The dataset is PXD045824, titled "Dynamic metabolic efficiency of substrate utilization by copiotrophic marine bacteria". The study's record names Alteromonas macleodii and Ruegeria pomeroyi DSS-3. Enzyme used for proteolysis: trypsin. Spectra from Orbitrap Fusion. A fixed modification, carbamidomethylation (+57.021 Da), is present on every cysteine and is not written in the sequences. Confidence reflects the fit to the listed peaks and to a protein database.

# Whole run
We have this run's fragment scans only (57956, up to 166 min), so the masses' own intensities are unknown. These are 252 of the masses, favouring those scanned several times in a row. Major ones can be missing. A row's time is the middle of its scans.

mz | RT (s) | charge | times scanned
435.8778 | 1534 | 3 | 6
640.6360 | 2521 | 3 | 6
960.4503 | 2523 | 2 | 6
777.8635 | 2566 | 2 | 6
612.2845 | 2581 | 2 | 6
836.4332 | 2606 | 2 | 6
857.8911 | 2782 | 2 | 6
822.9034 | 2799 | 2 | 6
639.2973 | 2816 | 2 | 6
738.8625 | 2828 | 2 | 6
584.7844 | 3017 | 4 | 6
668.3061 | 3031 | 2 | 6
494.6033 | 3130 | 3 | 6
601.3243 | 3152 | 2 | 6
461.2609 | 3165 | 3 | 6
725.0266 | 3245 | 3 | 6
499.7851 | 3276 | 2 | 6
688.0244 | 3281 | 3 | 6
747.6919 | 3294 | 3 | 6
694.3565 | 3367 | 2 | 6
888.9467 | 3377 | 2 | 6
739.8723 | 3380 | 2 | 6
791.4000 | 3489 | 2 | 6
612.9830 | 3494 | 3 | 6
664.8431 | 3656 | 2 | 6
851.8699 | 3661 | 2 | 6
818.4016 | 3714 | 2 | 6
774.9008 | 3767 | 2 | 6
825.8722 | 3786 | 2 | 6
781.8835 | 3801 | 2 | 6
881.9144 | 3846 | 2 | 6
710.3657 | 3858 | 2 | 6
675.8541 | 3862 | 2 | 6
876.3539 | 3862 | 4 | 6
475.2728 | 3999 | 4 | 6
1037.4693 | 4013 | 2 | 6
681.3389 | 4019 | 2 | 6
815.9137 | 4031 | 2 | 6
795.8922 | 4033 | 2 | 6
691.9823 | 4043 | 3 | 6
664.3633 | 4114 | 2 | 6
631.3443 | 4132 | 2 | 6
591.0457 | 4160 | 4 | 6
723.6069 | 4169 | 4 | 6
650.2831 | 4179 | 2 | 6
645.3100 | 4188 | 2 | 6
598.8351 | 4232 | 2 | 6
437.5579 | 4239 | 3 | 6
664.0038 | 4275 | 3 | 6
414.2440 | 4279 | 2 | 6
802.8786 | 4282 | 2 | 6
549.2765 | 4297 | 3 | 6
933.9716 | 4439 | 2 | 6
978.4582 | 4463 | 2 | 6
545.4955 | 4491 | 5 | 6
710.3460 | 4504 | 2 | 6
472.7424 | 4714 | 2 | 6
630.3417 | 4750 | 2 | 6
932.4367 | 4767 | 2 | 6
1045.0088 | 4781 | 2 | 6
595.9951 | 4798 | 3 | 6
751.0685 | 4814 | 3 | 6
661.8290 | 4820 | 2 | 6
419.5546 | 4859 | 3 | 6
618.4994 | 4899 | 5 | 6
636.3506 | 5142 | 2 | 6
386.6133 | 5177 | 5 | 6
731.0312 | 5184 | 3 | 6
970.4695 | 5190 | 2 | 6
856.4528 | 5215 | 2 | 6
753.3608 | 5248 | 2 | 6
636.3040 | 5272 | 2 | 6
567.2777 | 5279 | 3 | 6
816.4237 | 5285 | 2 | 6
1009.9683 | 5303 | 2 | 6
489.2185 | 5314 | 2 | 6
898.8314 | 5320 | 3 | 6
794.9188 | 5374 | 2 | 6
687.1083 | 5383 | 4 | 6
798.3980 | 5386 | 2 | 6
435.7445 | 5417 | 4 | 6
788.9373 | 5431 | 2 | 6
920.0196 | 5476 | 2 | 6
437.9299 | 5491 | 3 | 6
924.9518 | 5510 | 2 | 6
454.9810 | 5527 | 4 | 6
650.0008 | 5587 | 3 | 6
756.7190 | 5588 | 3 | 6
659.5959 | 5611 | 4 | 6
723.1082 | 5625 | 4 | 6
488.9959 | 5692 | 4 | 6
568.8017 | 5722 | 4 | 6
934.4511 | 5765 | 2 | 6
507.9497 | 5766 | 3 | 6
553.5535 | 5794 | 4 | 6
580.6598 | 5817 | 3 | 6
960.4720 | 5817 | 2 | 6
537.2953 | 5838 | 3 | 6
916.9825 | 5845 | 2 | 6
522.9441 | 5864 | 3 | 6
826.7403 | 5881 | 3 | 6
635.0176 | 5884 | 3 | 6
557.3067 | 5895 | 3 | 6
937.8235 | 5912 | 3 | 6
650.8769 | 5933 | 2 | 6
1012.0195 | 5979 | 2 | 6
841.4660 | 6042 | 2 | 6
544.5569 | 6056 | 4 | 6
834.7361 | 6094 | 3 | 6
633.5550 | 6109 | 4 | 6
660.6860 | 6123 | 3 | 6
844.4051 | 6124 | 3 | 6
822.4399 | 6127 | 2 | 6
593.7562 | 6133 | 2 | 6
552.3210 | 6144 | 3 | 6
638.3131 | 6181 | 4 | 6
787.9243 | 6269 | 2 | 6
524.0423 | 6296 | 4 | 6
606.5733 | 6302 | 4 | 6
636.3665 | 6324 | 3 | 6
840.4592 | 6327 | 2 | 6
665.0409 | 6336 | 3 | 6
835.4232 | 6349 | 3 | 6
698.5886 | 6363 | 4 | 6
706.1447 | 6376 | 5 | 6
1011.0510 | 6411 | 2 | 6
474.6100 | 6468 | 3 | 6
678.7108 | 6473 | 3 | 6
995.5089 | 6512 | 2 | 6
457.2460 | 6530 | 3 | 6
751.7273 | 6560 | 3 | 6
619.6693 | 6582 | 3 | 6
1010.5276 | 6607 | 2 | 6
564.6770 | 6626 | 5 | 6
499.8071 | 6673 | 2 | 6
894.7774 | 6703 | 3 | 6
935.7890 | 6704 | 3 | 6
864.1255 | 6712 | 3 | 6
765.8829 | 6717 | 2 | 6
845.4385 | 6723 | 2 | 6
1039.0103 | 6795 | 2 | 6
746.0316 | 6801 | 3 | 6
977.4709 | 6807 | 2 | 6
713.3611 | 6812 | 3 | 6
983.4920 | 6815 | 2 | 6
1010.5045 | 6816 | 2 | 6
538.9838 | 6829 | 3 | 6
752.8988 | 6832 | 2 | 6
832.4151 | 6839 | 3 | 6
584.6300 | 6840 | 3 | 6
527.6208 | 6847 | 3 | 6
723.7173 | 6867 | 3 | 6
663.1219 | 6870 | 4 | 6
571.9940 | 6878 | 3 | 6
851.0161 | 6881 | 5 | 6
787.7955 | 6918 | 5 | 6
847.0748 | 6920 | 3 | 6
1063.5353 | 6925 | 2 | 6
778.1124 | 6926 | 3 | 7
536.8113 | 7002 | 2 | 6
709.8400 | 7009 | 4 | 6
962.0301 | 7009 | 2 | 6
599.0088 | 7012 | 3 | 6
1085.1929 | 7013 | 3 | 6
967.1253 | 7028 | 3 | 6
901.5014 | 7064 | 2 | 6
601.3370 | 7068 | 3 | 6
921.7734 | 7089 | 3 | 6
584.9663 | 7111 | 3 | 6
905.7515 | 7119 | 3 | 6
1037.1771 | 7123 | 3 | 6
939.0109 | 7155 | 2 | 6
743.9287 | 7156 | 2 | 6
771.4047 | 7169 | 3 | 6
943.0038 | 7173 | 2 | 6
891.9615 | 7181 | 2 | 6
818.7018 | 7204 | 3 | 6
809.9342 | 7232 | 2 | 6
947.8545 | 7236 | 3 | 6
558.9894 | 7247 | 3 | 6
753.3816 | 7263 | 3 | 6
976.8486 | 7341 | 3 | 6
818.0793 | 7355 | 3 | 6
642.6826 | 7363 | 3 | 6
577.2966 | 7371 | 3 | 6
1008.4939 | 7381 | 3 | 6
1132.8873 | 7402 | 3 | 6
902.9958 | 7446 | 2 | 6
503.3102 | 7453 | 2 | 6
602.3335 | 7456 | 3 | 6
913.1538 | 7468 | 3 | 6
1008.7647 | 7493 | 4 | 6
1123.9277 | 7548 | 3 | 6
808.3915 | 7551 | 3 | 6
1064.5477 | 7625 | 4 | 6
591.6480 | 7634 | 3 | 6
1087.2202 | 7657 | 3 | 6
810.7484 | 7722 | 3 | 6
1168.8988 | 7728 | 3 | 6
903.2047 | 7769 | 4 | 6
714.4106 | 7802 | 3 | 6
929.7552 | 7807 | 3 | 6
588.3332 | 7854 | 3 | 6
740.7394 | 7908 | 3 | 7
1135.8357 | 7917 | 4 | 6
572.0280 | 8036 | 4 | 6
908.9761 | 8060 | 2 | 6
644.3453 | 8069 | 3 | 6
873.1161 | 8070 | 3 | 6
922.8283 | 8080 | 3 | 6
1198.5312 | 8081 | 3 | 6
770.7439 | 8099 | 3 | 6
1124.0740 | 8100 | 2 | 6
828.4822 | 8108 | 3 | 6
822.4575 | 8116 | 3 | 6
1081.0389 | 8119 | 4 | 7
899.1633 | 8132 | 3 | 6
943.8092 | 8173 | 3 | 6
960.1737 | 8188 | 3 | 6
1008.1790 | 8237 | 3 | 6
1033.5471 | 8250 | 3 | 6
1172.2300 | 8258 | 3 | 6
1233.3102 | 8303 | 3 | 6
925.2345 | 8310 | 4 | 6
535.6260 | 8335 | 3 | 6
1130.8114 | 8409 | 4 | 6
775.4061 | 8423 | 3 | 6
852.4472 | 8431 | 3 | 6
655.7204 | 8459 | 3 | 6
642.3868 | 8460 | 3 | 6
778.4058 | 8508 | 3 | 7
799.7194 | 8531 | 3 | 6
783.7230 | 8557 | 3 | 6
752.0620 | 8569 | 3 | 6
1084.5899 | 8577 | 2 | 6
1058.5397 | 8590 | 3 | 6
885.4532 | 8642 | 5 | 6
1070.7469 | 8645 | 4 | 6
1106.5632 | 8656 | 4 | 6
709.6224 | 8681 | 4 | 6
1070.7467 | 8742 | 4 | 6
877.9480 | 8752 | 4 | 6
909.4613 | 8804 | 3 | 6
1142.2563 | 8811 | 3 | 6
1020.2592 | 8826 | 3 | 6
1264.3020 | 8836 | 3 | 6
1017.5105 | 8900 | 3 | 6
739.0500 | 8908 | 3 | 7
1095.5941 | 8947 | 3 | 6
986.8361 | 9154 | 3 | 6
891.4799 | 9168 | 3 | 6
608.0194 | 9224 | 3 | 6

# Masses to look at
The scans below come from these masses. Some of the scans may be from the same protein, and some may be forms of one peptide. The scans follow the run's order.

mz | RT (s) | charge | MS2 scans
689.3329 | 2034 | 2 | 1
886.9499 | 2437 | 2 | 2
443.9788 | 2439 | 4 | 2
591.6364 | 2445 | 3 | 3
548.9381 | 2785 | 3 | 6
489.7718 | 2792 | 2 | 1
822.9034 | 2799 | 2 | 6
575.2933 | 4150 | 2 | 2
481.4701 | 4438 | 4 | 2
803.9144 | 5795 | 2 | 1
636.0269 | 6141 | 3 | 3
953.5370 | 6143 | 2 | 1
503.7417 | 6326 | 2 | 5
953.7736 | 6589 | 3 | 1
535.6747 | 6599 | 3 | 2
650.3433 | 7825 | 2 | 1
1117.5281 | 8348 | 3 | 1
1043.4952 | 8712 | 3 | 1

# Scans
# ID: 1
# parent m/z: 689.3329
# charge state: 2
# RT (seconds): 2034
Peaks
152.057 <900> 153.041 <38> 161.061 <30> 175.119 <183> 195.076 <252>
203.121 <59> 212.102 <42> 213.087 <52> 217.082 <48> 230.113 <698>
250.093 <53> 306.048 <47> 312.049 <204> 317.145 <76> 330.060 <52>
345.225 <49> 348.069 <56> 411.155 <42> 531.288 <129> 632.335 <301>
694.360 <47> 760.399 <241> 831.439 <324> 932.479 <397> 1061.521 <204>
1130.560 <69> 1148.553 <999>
Peak labels:
1148.553: y11
230.113: b2
932.479: y9
831.439: y8
632.335: y6
760.399: y7
1061.521: y10
175.119: y1
531.288: y5
317.145: b3
213.087: b2-17
345.225: y3
217.082: int SE
212.102: b2-18
Putative peptide: TQSETAQTGEAVR
Posterior probability: 99%
Lower-ranked matches: none
Protein: G domain-containing protein (SPO1065, Q5LUI9)

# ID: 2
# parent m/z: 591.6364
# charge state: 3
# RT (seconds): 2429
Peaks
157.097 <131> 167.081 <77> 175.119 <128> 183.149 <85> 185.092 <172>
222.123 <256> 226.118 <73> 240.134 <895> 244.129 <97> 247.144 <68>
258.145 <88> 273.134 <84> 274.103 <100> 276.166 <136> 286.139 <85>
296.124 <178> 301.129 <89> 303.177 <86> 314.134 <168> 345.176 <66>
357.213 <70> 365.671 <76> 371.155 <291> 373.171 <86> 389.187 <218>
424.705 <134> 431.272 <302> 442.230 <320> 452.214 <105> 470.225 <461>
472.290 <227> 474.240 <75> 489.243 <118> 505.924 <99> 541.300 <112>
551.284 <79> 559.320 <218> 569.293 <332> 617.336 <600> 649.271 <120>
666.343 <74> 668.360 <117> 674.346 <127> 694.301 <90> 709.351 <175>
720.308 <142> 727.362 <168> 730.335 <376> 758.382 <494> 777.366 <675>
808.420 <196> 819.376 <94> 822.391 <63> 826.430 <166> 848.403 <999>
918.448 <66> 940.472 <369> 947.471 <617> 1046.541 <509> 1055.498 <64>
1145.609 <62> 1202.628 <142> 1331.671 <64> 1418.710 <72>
Peak labels:
848.403: y8
240.134: b2-18
777.366: y7
947.471: y9
617.336: y6
1046.541: y10
758.382: y15^2+
470.225: int PSEGV
569.293: int PSEGVV
442.230: b4
431.272: y4
371.155: int PSEG
389.187: y7^2+
808.420: b8-18
296.124: int PSE-18
709.351: b7-18
185.092: int PS
314.134: int PSE
727.362: b7
826.430: b8
1202.628: y12
424.705: y8^2+
157.097: int GV
274.103: int SEG
505.924: y15^3+
258.145: b2
373.171: int SEGV
286.139: b5^2+
167.081: int PS-18
474.240: y9^2+
666.343: y13^2+
1418.710: y14
1331.671: y13
1145.609: y11
Putative peptide: EKPSEGVVVACGEGARK
Posterior probability: 99%
Lower-ranked matches: none
Protein: Co-chaperonin GroES (groES, Q5LV16)

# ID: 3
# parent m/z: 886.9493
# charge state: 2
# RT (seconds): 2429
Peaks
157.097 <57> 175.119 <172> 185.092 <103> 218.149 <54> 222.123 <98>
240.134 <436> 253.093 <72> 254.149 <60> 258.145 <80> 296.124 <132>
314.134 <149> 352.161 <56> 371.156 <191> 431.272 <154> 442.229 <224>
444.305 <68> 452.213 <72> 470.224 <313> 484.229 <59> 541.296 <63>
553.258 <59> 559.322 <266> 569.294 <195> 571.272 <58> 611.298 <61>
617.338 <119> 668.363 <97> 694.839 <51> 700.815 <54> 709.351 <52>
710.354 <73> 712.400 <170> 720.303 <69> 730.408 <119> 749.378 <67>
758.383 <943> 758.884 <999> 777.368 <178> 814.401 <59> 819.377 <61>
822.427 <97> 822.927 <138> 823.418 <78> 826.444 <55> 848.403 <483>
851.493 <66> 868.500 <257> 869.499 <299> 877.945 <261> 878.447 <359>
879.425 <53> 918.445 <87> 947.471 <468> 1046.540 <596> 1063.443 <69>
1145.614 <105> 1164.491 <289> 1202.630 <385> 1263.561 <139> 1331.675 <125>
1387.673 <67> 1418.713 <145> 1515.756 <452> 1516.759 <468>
Same neutral mass as scan 2, in a different charge state and at about the same time. Shared peaks include that scan's y8, y9, y10, y11, y12, y13, y14 and y15^2+.
Peak labels:
758.884: y15^2+ isotope
758.383: y15^2+
1046.540: y10
848.403: y8
947.471: y9
1516.759: y15 isotope
1515.756: y15
240.134: b2-18
1202.630: y12
878.447: p-18^2+ isotope
470.224: int PSEGV
877.945: p-18^2+
442.229: b4
569.294: int PSEGVV
371.156: int PSEG
777.368: y7
431.272: y4
314.134: int PSE
1418.713: y14
822.927: y16^2+ isotope
296.124: int PSE-18
1331.675: y13
617.338: y6
1145.614: y11
185.092: int PS
822.427: y16^2+
258.145: b2
749.378: y15-18^2+
553.258: b5-18
571.272: b5
157.097: int GV
709.351: b7-18
Putative peptide: EKPSEGVVVACGEGARK
Posterior probability: 99%
Lower-ranked matches: none
Protein: Co-chaperonin GroES (groES, Q5LV16)

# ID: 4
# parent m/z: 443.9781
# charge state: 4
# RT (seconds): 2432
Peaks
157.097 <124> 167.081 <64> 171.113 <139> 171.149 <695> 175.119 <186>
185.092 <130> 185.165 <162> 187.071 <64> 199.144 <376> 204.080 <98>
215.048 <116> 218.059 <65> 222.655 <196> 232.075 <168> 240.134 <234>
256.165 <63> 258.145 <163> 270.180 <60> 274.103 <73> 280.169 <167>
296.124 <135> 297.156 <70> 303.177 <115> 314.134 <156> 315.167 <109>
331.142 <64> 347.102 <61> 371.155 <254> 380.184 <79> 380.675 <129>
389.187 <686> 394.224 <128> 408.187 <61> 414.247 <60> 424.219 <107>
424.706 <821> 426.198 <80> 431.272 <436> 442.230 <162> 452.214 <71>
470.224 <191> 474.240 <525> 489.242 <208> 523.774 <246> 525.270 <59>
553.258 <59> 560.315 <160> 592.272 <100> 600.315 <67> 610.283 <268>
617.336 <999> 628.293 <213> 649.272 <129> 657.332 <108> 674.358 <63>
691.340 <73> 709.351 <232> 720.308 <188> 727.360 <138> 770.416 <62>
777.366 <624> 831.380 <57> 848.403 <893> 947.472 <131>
The same neutral mass as scan 3, at another charge and at about the same time. The peaks in common include scan 3's b2, b4, y4, y6, y7, y8 and y9.
Peak labels:
617.336: y6
848.403: y8
424.706: y8^2+
171.149: int VV-28
389.187: y7^2+
777.366: y7
474.240: y9^2+
431.272: y4
199.144: int VV
610.283: b6-18
371.155: int PSEG
523.774: y10^2+
240.134: b2-18
709.351: b7-18
628.293: b6
470.224: int PSEGV
232.075: int AC
258.145: b2
442.230: b4
560.315: y5
314.134: int PSE
171.113: int VA
727.360: b7
296.124: int PSE-18
947.472: y9
185.092: int PS
380.675: y7-17^2+
157.097: int GV
657.332: y13-18^2+
424.219: b4-18
204.080: int AC-28
380.184: y7-18^2+
274.103: int SEG
600.315: y6-17
218.059: int CG
167.081: int PS-18
331.142: int VAC
187.071: int EG
256.165: int GVV
347.102: int CGE
270.180: int VVA
414.247: y4-17
553.258: b5-18
831.380: y8-17
Putative peptide: EKPSEGVVVACGEGARK
Posterior probability: 99%
Lower-ranked matches: none
Protein: Co-chaperonin GroES (groES, Q5LV16)

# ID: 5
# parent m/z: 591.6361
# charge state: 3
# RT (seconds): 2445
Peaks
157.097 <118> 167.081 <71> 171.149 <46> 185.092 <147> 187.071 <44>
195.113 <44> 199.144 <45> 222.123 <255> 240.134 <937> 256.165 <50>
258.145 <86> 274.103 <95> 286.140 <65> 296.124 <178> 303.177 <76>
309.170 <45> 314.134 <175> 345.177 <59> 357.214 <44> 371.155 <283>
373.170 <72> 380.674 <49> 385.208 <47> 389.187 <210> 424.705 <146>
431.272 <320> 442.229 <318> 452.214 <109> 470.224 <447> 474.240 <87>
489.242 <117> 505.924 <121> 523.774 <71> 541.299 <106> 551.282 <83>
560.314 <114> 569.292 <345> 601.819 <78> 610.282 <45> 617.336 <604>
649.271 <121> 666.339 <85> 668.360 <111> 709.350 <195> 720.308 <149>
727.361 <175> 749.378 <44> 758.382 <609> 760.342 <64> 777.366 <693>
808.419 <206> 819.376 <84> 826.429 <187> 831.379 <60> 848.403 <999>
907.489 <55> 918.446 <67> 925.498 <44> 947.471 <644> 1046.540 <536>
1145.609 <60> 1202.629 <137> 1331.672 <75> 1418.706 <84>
Same precursor as scan 2 and at about the same time. Recurring here: that scan's y10, y11, y12, y13, y13^2+, y14, y15^2+ and y15^3+.
Peak labels:
848.403: y8
240.134: b2-18
777.366: y7
947.471: y9
758.382: y15^2+
617.336: y6
1046.540: y10
470.224: int PSEGV
569.292: int PSEGVV
431.272: y4
442.229: b4
371.155: int PSEG
389.187: y7^2+
808.419: b8-18
709.350: b7-18
826.429: b8
296.124: int PSE-18
314.134: int PSE
727.361: b7
185.092: int PS
424.705: y8^2+
1202.629: y12
505.924: y15^3+
157.097: int GV
560.314: y5
274.103: int SEG
474.240: y9^2+
258.145: b2
666.339: y13^2+
1418.706: y14
601.819: y12^2+
1331.672: y13
373.170: int SEGV
523.774: y10^2+
167.081: int PS-18
286.140: b5^2+
760.342: y7-17
1145.609: y11
831.379: y8-17
907.489: b9-18
256.165: int GVV
380.674: y7-17^2+
385.208: int EGVV
171.149: int VV-28
610.282: b6-18
309.170: y6^2+
199.144: int VV
925.498: b9
749.378: y15-18^2+
187.071: int EG
Putative peptide: EKPSEGVVVACGEGARK
Posterior probability: 99%
Lower-ranked matches: none
Protein: Co-chaperonin GroES (groES, Q5LV16)

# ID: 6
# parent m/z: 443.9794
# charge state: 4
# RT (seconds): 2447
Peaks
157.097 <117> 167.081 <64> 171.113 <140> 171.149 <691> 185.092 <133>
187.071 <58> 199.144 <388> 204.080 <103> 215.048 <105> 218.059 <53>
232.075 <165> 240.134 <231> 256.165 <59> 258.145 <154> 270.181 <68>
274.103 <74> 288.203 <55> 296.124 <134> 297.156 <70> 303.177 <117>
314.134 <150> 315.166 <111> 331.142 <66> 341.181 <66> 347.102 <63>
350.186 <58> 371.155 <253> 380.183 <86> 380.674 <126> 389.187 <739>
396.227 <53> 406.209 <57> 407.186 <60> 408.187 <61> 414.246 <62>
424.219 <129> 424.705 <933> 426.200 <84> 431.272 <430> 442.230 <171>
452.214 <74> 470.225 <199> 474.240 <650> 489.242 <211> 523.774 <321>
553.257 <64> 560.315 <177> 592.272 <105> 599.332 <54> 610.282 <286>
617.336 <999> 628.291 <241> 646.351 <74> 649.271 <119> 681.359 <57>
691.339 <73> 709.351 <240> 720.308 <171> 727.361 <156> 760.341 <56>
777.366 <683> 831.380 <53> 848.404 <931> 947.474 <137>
The same neutral mass as scan 2, at another charge and at about the same time. Shared peaks include that scan's y4, y6, y7, y7^2+, y8, y8^2+, y9 and y9^2+.
Peak labels:
617.336: y6
424.705: y8^2+
848.404: y8
389.187: y7^2+
171.149: int VV-28
777.366: y7
474.240: y9^2+
431.272: y4
199.144: int VV
523.774: y10^2+
610.282: b6-18
371.155: int PSEG
628.291: b6
709.351: b7-18
240.134: b2-18
470.225: int PSEGV
560.315: y5
442.230: b4
232.075: int AC
727.361: b7
258.145: b2
314.134: int PSE
171.113: int VA
947.474: y9
296.124: int PSE-18
185.092: int PS
424.219: b4-18
380.674: y7-17^2+
157.097: int GV
204.080: int AC-28
380.183: y7-18^2+
274.103: int SEG
270.181: int VVA
331.142: int VAC
553.257: b5-18
167.081: int PS-18
347.102: int CGE
414.246: y4-17
256.165: int GVV
187.071: int EG
760.341: y7-17
218.059: int CG
831.380: y8-17
Putative peptide: EKPSEGVVVACGEGARK
Posterior probability: 99%
Lower-ranked matches: none
Protein: Co-chaperonin GroES (groES, Q5LV16)

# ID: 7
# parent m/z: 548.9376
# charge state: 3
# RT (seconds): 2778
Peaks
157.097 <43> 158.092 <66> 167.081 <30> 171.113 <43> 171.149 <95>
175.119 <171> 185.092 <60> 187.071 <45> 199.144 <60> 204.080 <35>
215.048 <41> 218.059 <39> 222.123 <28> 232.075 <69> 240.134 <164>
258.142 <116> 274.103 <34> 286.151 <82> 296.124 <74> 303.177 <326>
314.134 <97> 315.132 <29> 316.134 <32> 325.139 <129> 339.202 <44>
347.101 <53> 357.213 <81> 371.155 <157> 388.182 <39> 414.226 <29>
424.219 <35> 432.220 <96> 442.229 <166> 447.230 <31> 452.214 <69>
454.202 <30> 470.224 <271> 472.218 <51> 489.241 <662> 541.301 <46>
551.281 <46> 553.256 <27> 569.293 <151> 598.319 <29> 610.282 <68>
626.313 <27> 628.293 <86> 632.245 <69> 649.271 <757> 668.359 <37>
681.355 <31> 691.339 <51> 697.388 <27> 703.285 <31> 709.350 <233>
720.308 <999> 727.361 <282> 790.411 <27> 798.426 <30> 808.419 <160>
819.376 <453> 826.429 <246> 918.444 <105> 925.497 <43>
Compared with scan 4, this peptide measures about 128.09 Da lighter. Shared peaks include that scan's b2, b4, b6 and b7. Moved by the same mass, divided by the ion's charge: that scan's y4 to 303.177 (y3 here), y5 to 432.220 (y4 here), y6 to 489.241 (y5 here), y7 to 649.271 (y6 here), y7^2+ to 325.139 (y6^2+ here).
Peak labels:
720.308: y7
649.271: y6
489.241: y5
819.376: y8
303.177: y3
727.361: b7
470.224: int PSEGV
826.429: b8
709.350: b7-18
175.119: y1
442.229: b4
240.134: b2-18
808.419: b8-18
371.155: int PSEG
569.293: int PSEGVV
325.139: y6^2+
258.142: b2
918.444: y9
314.134: int PSE
432.220: y4
171.149: int VV-28
628.293: b6
286.151: y3-17
296.124: int PSE-18
232.075: int AC
632.245: y6-17
610.282: b6-18
158.092: y1-17
199.144: int VV
185.092: int PS
347.101: int CGE
472.218: y5-17
187.071: int EG
925.497: b9
171.113: int VA
157.097: int GV
218.059: int CG
424.219: b4-18
204.080: int AC-28
274.103: int SEG
316.134: y6-18^2+
703.285: y7-17
167.081: int PS-18
315.132: int GEGA
553.256: b5-18
Putative peptide: EKPSEGVVVACGEGAR
Posterior probability: 99%
Lower-ranked matches: none
Protein: Co-chaperonin GroES (groES, Q5LV16)

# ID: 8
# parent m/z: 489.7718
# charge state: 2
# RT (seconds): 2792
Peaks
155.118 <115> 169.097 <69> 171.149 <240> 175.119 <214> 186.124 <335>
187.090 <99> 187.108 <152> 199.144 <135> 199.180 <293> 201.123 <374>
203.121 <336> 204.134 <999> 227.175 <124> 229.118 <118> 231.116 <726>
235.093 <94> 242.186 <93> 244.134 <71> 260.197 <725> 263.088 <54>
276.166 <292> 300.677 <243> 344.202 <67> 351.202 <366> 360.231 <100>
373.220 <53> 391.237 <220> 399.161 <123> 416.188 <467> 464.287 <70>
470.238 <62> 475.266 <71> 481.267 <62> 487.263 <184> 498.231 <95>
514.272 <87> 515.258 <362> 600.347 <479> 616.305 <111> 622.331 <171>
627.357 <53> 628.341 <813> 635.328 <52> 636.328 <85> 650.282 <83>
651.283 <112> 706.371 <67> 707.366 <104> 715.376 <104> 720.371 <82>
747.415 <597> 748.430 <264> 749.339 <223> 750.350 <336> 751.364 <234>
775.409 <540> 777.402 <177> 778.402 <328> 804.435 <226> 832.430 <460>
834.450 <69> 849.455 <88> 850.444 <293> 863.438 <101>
Peak labels:
204.134: y2
628.341: b6
747.415: a7
775.409: b7
600.347: a6
416.188: b4
832.430: b8
351.202: y3
515.258: b5
186.124: y2-18
804.435: a8
487.263: a5
187.108: y2-17
399.161: b4-17
360.231: y6^2+
498.231: b5-17
464.287: y4
Putative peptide: SGDRVLFGK
Posterior probability: 99%
Lower-ranked matches: none
Protein: Co-chaperonin GroES (groES, Q5LV16)

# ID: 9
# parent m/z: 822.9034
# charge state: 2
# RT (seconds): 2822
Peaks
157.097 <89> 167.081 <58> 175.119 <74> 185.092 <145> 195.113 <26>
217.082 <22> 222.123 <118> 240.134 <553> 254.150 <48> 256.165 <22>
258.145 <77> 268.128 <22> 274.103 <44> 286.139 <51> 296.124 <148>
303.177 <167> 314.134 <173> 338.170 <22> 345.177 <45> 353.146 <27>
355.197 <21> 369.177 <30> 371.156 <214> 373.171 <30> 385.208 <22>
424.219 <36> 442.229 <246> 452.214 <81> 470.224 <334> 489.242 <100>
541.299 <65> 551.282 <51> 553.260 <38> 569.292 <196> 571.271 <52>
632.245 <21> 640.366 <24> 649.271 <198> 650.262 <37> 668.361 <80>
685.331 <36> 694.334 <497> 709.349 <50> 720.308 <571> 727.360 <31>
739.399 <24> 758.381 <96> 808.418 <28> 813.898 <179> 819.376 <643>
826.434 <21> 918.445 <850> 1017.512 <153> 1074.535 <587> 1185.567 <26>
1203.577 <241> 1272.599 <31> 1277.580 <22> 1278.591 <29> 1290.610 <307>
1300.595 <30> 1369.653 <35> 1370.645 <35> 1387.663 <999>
Same neutral mass as scan 7, in a different charge state. The peaks in common include scan 7's b8, y1, y3, y5, y6, y7, y8 and y9.
Peak labels:
1387.663: y14
918.445: y9
819.376: y8
1074.535: y11
720.308: y7
240.134: b2-18
694.334: y14^2+
470.224: int PSEGV
1290.610: y13
442.229: b4
1203.577: y12
371.156: int PSEG
649.271: y6
569.292: int PSEGVV
813.898: p-18^2+
314.134: int PSE
303.177: y3
1017.512: y10
296.124: int PSE-18
185.092: int PS
489.242: y5
758.381: y15^2+
157.097: int GV
258.145: b2
175.119: y1
167.081: int PS-18
571.271: b5
286.139: int EGV
709.349: b7-18
274.103: int SEG
553.260: b5-18
424.219: b4-18
685.331: y14-18^2+
1370.645: y14-17
1369.653: y14-18
727.360: b7
1272.599: y13-18
373.171: int SEGV
808.418: b8-18
1185.567: y12-18
268.128: int EGV-18
338.170: b3-17
217.082: int SE
256.165: int GVV
385.208: int EGVV
826.434: b8
355.197: b3
632.245: y6-17
Putative peptide: EKPSEGVVVACGEGAR
Posterior probability: 99%
Lower-ranked matches: none
Protein: Co-chaperonin GroES (groES, Q5LV16)

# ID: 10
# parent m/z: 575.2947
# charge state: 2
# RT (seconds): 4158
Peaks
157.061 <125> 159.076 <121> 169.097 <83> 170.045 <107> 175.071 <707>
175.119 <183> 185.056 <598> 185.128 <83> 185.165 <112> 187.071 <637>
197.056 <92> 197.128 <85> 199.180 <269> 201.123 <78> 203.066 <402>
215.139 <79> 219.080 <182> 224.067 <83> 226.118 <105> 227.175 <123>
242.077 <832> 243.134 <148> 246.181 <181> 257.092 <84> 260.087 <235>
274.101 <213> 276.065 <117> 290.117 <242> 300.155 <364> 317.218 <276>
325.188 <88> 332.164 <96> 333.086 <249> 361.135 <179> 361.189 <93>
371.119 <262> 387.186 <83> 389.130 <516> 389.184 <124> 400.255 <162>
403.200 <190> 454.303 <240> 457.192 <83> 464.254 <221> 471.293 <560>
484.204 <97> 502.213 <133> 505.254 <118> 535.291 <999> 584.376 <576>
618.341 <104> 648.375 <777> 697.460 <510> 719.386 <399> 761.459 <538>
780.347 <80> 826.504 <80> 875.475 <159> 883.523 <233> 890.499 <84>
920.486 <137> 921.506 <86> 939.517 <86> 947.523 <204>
Peak labels:
535.291: y5
242.077: b3-18
648.375: y6
175.071: a2
187.071: int GE
185.056: b2-18
584.376: y6-64
471.293: y5-64
761.459: y7
389.130: b4
697.460: y7-64
203.066: b2
300.155: int GEL
317.218: y3
199.180: int LI-28
371.119: b4-18
290.117: int AM[+15.9949]A
260.087: b3
883.523: y9-64
464.254: y4
947.523: y9
403.200: int IAM[+15.9949]A
219.080: int AM[+15.9949]
246.181: y2
361.135: a4
400.255: y4-64
243.134: int EL
502.213: b5
389.184: int AM[+15.9949]AV
227.175: int LI
159.076: int GE-28
484.204: b5-18
332.164: int IAM[+15.9949]
890.499: y8
185.128: int IA
387.186: int SGEL
826.504: y8-64
215.139: int EL-28
Putative peptide: DSGELIAM[+15.9949]AVK
Posterior probability: 99%
Lower-ranked matches: none
Protein: Co-chaperonin GroES (groES, Q5LV16)

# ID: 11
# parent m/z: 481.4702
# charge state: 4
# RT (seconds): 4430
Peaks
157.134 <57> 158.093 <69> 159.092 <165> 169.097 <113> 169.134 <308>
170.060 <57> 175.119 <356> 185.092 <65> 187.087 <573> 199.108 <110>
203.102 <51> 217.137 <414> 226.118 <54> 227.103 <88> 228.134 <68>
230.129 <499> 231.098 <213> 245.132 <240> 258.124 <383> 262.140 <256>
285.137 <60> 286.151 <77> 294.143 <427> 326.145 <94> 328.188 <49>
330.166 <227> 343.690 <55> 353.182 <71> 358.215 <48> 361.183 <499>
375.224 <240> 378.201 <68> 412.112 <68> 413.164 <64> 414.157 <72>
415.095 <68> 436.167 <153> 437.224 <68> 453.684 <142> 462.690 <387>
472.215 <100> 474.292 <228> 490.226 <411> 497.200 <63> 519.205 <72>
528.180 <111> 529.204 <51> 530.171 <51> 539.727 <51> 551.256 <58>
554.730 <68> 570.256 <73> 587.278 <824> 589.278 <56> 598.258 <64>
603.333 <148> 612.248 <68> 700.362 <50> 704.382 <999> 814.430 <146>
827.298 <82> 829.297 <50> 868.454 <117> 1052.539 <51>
Peak labels: no ion series assigned
Putative peptide: no confident match

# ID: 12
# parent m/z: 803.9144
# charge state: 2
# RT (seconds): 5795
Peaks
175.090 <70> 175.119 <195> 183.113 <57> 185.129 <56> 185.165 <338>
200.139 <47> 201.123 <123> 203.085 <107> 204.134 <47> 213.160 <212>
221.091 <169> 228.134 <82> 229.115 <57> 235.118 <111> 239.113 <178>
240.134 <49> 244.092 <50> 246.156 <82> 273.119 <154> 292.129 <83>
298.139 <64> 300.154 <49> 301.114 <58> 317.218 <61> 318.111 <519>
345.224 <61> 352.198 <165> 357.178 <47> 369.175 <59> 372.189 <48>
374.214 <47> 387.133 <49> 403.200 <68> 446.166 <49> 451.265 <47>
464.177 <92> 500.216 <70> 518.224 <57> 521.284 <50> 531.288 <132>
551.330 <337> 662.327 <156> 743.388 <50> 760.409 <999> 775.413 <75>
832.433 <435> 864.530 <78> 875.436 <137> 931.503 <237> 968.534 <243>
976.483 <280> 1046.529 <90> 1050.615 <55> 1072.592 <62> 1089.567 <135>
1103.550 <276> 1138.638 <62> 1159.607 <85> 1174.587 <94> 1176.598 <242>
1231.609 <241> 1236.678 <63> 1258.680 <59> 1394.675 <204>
Peak labels:
185.165: a2
1103.550: y11
1231.609: y13
931.503: y9
213.160: b2
1394.675: y14
175.119: y1
662.327: y6
531.288: y5
1174.587: y12
1046.529: y10
292.129: int YGA
246.156: y2
345.224: y3
301.114: int GAGD
244.092: int AGD
300.154: int EVA
357.178: int GEVA
Putative peptide: LVYGAGDVGLMGEVAR
Posterior probability: 99%
Lower-ranked matches: none
Protein: Cytokinin riboside 5'-monophosphate phosphoribohydrolase (SPO2337, Q5LQZ5)
Another precursor seems to contribute: MADLSLTDPAAFQAR (2+), giving b2 203.085, b3 318.111, y3 374.214, b5 518.224, y4 521.284, y7 760.409, y8 875.436, y9 976.483, y10 1089.567, y11 1176.598

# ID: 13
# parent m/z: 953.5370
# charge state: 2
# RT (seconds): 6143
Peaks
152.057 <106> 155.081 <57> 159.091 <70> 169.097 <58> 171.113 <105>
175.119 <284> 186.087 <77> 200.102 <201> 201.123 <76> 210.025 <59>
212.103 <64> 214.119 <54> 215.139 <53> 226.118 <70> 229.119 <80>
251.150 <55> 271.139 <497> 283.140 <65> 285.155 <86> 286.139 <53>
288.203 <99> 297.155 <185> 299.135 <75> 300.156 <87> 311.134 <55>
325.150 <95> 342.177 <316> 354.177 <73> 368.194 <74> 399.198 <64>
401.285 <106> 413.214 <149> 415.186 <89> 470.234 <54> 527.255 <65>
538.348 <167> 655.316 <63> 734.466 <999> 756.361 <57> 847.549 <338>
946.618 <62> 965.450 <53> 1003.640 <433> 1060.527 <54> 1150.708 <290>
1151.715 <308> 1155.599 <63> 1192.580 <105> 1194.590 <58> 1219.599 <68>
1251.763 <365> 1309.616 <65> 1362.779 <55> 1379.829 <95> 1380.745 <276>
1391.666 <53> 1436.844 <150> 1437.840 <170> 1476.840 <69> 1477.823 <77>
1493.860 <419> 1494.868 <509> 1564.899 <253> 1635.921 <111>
Peak labels:
734.466: y6
1494.868: y14 isotope
271.139: b3
1003.640: y9
1493.860: y14
1251.763: y11
847.549: y7
342.177: b4
1151.715: y10 isotope
1150.708: y10
175.119: y1
1564.899: y15
200.102: int AQ
1437.840: y13 isotope
538.348: y4
1436.844: y13
413.214: b5
1635.921: y16
401.285: y3
288.203: y2
325.150: b4-17
186.087: int GQ
1476.840: y14-17
527.255: b7
655.316: b8
946.618: y8
756.361: b9
251.150: int HL
1362.779: y12-17
470.234: b6
Putative peptide: AAQAAGGQTFGVIPVHLLR
Posterior probability: 99%
Lower-ranked matches: none
Protein: Cytokinin riboside 5'-monophosphate phosphoribohydrolase (SPO2337, Q5LQZ5)

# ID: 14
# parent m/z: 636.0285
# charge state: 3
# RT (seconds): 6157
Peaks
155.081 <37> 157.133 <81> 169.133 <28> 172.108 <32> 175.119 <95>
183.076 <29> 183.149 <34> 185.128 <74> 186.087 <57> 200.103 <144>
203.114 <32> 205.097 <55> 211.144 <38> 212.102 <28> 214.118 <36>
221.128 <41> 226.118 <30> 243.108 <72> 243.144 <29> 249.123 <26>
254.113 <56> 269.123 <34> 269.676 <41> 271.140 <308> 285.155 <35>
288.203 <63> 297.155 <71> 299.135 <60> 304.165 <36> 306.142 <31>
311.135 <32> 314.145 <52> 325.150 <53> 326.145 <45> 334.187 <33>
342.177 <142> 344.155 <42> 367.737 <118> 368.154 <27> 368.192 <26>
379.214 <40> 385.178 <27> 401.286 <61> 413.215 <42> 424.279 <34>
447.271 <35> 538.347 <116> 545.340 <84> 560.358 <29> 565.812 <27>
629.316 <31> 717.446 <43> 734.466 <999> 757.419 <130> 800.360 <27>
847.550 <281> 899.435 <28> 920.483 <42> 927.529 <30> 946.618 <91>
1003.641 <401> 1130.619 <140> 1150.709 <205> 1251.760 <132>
The same neutral mass as scan 13, in a different charge state and at about the same time. Shared peaks include scan 13's y3, y4, y6, y7, y8, y9, y10 and y11.
Peak labels:
734.466: y6
1003.641: y9
271.140: b3
847.550: y7
1150.709: y10
200.103: int AQ
342.177: b4
1251.760: y11
367.737: y6^2+
538.347: y4
175.119: y1
946.618: y8
243.108: int GGQ
288.203: y2
401.286: y3
186.087: int GQ
254.113: b3-17
205.097: int FG
325.150: b4-17
314.145: int AGGQ
717.446: y6-17
344.155: int GGQT
413.215: b5
269.676: y4^2+
221.128: int TF-28
211.144: int IP
304.165: int FGV
447.271: int IPVH
183.149: int IP-28
424.279: y7^2+
334.187: int PVH
172.108: int AQ-28
306.142: int TFG
243.144: a3
560.358: int PVHLL
249.123: int TF
Putative peptide: AAQAAGGQTFGVIPVHLLR
Posterior probability: 98%
Lower-ranked matches: none
Protein: Cytokinin riboside 5'-monophosphate phosphoribohydrolase (SPO2337, Q5LQZ5)
Another precursor seems to contribute: IAFDNLTPLYPDERLK (3+), giving b2 185.128, y4 545.340, y6 757.419, y7 920.483, y9 1130.619

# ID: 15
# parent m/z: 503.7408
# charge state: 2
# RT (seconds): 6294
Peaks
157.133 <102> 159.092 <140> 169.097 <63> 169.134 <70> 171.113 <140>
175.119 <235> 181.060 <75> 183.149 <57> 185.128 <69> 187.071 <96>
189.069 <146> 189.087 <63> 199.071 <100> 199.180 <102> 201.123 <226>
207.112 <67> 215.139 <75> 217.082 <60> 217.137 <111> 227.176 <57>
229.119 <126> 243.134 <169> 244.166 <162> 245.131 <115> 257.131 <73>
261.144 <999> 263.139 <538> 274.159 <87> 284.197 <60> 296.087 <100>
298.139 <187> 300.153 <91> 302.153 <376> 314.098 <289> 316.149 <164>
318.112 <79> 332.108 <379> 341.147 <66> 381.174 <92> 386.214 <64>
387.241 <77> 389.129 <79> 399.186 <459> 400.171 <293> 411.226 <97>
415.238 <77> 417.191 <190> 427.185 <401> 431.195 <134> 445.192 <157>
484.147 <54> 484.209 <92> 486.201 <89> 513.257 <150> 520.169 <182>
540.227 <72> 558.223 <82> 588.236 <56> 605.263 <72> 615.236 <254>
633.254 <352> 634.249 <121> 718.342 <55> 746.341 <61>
Peak labels:
261.144: y2
427.185: b4-18
332.108: b3
302.153: int IMG
633.254: b6
314.098: b3-18
298.139: int SDI-18
243.134: y2-18
316.149: int SDI
445.192: b4
199.071: b2-18
558.223: b5-18
415.238: int IMGI
605.263: a6
189.087: a2
746.341: b7
217.082: b2
284.197: int GII
718.342: a7
Putative peptide: ESDIMGIIE
Posterior probability: 99%
Lower-ranked matches: none
Protein: Co-chaperonin GroES (groES, Q5LV16)

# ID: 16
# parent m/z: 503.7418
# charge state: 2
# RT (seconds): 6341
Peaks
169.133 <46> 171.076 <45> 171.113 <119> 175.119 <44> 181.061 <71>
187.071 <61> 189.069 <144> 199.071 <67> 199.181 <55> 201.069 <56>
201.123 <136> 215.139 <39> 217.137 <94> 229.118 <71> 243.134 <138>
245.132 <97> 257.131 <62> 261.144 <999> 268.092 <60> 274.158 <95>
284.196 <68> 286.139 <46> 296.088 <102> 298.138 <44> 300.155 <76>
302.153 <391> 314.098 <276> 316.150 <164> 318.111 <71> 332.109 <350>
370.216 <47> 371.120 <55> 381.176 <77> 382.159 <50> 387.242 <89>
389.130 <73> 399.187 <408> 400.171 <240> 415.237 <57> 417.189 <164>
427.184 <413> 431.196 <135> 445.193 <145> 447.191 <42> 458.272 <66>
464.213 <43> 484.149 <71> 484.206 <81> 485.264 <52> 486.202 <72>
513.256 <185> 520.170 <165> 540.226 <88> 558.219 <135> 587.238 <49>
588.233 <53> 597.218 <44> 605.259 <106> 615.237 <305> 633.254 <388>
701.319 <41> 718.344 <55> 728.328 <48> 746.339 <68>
The same precursor as scan 15. The peaks in common include scan 15's b3, b4, b6, b7 and y2.
Peak labels:
261.144: y2
427.184: b4-18
302.153: int IMG
633.254: b6
332.109: b3
615.237: b6-18
314.098: b3-18
316.150: int SDI
445.193: b4
189.069: int MG
243.134: y2-18
201.123: int DI-28
558.219: b5-18
171.113: int GI
605.259: a6
245.132: int IM
217.137: int IM-28
229.118: int DI
746.339: b7
284.196: int GII
199.071: b2-18
415.237: int IMGI
718.344: a7
728.328: b7-18
298.138: int SDI-18
447.191: int SDIM
Putative peptide: ESDIMGIIE
Posterior probability: 99%
Lower-ranked matches: none
Protein: Co-chaperonin GroES (groES, Q5LV16)

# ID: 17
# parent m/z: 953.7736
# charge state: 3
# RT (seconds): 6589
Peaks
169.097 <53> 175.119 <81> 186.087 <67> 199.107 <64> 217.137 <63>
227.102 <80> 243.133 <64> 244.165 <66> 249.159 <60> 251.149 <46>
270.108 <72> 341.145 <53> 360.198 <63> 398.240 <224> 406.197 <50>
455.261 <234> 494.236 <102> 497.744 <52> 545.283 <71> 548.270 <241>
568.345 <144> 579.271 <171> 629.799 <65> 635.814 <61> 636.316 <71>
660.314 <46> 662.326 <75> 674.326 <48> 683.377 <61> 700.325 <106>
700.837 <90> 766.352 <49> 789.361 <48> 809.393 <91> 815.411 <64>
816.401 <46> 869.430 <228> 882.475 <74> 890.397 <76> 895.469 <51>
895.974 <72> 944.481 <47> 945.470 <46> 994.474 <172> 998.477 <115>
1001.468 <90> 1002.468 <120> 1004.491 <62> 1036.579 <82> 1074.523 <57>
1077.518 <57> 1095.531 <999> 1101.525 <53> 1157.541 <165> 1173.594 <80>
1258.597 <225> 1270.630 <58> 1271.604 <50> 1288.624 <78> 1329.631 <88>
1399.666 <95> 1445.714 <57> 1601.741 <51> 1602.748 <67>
Peak labels:
1095.531: y11
548.270: y11^2+
455.261: y5
869.430: y9
1258.597: y12
398.240: y4
994.474: b9
579.271: b10^2+
1157.541: b10
568.345: y6
998.477: y10
494.236: b4
1399.666: b12
809.393: b7
1329.631: y13
227.102: int PE
662.326: b6
636.316: b11^2+ isotope
1602.748: b14 isotope
186.087: int GQ
244.165: y2
629.799: y12^2+
243.133: int IE
199.107: int PE-28
635.814: b11^2+
683.377: y7
1270.630: b11
1077.518: y11-18
169.097: int PA
341.145: int DQP
497.744: b9^2+
1601.741: b14
406.197: int YIE
251.149: b2
Putative peptide: LHDQPAFGQYIEMAYPEGEDLGPGPK
Posterior probability: 90%
Lower-ranked matches: none
Protein: Thioesterase family protein (SPO0880, Q5LV22)
Another precursor seems to contribute: MISMGVDGLITDEPAMAR (2+), giving y1 175.119, y5 545.283, y6 674.326, y7 789.361, y11 1173.594, y12 1288.624

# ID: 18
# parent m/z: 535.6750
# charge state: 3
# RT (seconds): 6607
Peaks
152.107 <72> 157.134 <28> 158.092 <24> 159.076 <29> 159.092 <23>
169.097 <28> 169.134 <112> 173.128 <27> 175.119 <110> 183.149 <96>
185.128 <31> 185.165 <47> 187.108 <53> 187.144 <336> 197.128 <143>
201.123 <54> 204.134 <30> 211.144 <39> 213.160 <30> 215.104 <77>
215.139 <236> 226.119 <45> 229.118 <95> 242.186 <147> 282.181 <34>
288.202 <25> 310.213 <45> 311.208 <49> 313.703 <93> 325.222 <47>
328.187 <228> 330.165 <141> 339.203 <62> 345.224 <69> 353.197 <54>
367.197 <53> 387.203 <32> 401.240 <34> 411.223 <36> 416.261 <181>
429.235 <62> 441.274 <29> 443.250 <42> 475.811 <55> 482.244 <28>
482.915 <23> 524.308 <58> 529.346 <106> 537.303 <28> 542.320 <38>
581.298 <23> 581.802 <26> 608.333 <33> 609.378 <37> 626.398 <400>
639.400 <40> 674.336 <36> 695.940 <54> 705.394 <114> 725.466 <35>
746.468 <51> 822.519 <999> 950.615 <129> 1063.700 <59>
Peak labels:
822.519: y8
626.398: y6
187.144: a2
215.139: b2
328.187: int LDV
416.261: y4
242.186: int LK
197.128: b2-18
330.165: int TLD
950.615: y9
175.119: y1
529.346: y5
183.149: int PL-28
229.118: int LD
313.703: y6^2+
215.104: int DV
345.224: y3
429.235: int TLDV
339.203: int PLAG
1063.700: y10
524.308: b5-18
475.811: y9^2+
695.940: y13^2+
201.123: int LD-28
187.108: int DV-28
746.468: y14^2+
325.222: int KPV
185.165: int VL-28
310.213: b3-18
443.250: b4
639.400: y12^2+
211.144: int PL
542.320: b5
609.378: y6-17
725.466: y7
282.181: int PLA
213.160: int VL
288.202: y2
158.092: y1-17
Putative peptide: LTLDVLKPVPLAGIR
Posterior probability: 99%
Lower-ranked matches: none
Protein: Thioesterase family protein (SPO0880, Q5LV22)
Another precursor seems to contribute: IAMALVEAVPAGIYGK (3+), giving b2 185.128, y2 204.134, y3 367.197, b4 387.203, y5 537.303, y7 705.394

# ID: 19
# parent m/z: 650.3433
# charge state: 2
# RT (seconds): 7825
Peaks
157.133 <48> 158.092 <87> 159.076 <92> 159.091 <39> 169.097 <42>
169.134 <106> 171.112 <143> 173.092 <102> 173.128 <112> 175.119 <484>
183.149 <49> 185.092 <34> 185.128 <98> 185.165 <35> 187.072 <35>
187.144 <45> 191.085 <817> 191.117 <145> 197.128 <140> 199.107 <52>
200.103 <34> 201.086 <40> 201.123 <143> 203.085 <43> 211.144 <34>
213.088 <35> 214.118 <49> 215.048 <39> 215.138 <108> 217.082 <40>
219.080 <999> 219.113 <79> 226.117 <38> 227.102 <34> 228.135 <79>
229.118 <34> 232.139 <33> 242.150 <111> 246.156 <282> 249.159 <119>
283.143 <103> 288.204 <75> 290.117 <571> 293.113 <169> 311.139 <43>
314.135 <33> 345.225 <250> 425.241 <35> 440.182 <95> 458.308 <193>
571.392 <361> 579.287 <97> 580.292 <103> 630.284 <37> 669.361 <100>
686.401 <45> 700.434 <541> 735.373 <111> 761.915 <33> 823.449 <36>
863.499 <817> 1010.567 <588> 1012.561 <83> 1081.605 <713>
Peak labels:
219.080: b2
863.499: y7
191.085: a2
1081.605: y9
1010.567: y8
290.117: b3
700.434: y6
175.119: y1
571.392: y5
345.225: y3
458.308: y4
293.113: int YE
191.117: int AF-28
171.112: int LG
283.143: int FY-28
440.182: int FYE
158.092: y1-17
219.113: int AF
288.204: y2
203.085: int MA
311.139: int FY
Putative peptide: SMAFYELLGLR
Posterior probability: 99%
Lower-ranked matches: none
Protein: Lactoylglutathione lyase, putative (SPO1270, Q5LTZ0)

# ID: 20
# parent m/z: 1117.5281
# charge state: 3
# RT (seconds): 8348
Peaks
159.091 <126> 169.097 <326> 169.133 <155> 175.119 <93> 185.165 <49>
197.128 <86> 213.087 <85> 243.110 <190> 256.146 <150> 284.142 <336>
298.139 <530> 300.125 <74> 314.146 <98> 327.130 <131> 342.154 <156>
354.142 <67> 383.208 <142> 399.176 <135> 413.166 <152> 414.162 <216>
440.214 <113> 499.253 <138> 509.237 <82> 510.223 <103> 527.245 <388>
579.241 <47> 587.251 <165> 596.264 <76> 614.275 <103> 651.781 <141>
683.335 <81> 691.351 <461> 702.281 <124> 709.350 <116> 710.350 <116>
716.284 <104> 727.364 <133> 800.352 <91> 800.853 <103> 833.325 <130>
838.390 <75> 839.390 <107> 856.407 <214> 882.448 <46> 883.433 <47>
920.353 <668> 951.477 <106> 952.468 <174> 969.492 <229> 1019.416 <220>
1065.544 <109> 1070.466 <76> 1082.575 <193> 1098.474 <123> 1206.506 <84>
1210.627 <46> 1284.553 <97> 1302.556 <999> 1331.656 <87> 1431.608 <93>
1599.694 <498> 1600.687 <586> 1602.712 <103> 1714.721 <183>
Peak labels:
1302.556: y11
920.353: y8
1600.687: y14 isotope
298.139: int PAE
1599.694: y14
527.245: b5
284.142: int PW
169.097: int PA
969.492: b9
1019.416: y9
414.162: b4
856.407: b8
1082.575: b10
243.110: int QN
1714.721: y15
952.468: b9-17
587.251: y5
342.154: y2
413.166: int DPAE
256.146: int PW-28
383.208: int PWV
651.781: y11^2+
499.253: a5
399.176: y3
727.364: b7
327.130: int PDN
833.325: y7
159.091: imm. W
702.281: y6
709.350: b7-18
440.214: int PDNI
1065.544: b10-17
839.390: b8-17
951.477: b9-18
510.223: y9^2+
800.853: y14^2+ isotope
614.275: b6
314.146: int NGAA
1284.553: y11-18
1431.608: y12
800.352: y14^2+
213.087: int PD
509.237: b5-18
596.264: b6-18
838.390: b8-18
1210.627: b11
Putative peptide: SPDNISIELLQNGAALDPAEPWVSMDSTGHW
Posterior probability: 99%
Lower-ranked matches: none
Protein: Lactoylglutathione lyase, putative (SPO1270, Q5LTZ0)

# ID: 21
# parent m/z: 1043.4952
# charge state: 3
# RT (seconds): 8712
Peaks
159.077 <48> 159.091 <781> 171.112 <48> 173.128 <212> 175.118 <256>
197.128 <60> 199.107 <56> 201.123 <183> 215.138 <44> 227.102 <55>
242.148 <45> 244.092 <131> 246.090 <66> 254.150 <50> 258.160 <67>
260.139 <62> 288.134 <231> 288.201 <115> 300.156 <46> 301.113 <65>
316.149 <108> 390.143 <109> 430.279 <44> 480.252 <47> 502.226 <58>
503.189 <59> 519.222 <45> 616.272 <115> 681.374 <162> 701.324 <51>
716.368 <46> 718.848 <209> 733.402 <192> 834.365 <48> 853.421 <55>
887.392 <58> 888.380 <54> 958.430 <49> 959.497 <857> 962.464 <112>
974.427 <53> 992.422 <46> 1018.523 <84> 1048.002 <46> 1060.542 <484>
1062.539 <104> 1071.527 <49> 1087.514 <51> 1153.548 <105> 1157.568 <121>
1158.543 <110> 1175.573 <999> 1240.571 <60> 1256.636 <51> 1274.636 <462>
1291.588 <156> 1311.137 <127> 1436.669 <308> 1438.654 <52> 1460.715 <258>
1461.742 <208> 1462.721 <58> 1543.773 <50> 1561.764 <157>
Peak labels:
1175.573: y11
959.497: y9
159.091: imm. W
1060.542: y10
1274.636: y12
1460.715: y13
175.118: y1
288.134: int TW
173.128: a2
733.402: y7
201.123: b2
1561.764: y14
1291.588: b13
244.092: int DQ
1157.568: y11-18
288.201: y2
1158.543: b12-18
316.149: b3
301.113: int DQG
260.139: int TW-28
197.128: int LT-18
502.226: int TWVD
887.392: b9-18
199.107: int TP
227.102: int PE
888.380: b9-17
974.427: b10-18
1256.636: y12-18
701.324: b7-18
171.112: int TP-28
834.365: b8
159.077: int AS
480.252: y9^2+
716.368: y7-17
300.156: int LAD
992.422: b10
430.279: y4
215.138: int LT
Putative peptide: TVDQGFADASLADYLTWVDTPETAMAALR
Posterior probability: 90%
Lower-ranked matches: none
Protein: Cytokinin riboside 5'-monophosphate phosphoribohydrolase (SPO2337, Q5LQZ5)

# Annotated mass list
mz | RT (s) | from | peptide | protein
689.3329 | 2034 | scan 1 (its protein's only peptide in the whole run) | TQSETAQTGEAVR | G domain-containing protein (Q5LUI9) (rests on one peptide)
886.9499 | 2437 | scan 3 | EKPSEGVVVACGEGARK | groES
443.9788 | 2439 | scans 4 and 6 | EKPSEGVVVACGEGARK | groES
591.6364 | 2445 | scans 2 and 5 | EKPSEGVVVACGEGARK | groES
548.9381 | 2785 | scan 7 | EKPSEGVVVACGEGAR | groES
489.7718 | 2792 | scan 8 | SGDRVLFGK | groES
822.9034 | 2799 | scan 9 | EKPSEGVVVACGEGAR | groES
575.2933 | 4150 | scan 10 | DSGELIAM[+15.9949]AVK | groES
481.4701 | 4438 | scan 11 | no label | -
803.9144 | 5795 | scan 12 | LVYGAGDVGLMGEVAR | Cytokinin riboside 5'-monophosphate phosphoribohydrolase (Q5LQZ5)
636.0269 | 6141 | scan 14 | AAQAAGGQTFGVIPVHLLR | Cytokinin riboside 5'-monophosphate phosphoribohydrolase (Q5LQZ5)
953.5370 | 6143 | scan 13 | AAQAAGGQTFGVIPVHLLR | Cytokinin riboside 5'-monophosphate phosphoribohydrolase (Q5LQZ5)
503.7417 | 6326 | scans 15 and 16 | ESDIMGIIE | groES
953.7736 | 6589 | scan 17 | LHDQPAFGQYIEMAYPEGEDLGPGPK | Thioesterase family protein (Q5LV22)
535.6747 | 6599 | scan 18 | LTLDVLKPVPLAGIR | Thioesterase family protein (Q5LV22)
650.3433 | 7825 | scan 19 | SMAFYELLGLR | Lactoylglutathione lyase, putative (Q5LTZ0)
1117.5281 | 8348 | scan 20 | SPDNISIELLQNGAALDPAEPWVSMDSTGHW | Lactoylglutathione lyase, putative (Q5LTZ0)
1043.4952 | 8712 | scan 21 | TVDQGFADASLADYLTWVDTPETAMAALR | Cytokinin riboside 5'-monophosphate phosphoribohydrolase (Q5LQZ5)

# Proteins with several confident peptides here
- Scans 2, 3, 4, 5, 6, 7, 8, 9, 10, 15 and 16: 5 peptides of Co-chaperonin GroES (groES, Q5LV16). These scans cover residues 33-69 and 87-95 of its 95 residues.
- Scans 12, 13, 14 and 21: 3 peptides of Cytokinin riboside 5'-monophosphate phosphoribohydrolase (SPO2337, Q5LQZ5). These scans cover residues 38-72 and 151-179 of its 183 residues.
- Scans 17 and 18: 2 peptides of Thioesterase family protein (SPO0880, Q5LV22). These scans cover residues 56-70 and 137-162 of its 263 residues.
- Scans 19 and 20: 2 peptides of Lactoylglutathione lyase, putative (SPO1270, Q5LTZ0). These scans cover residues 18-28 and 112-142 of its 142 residues.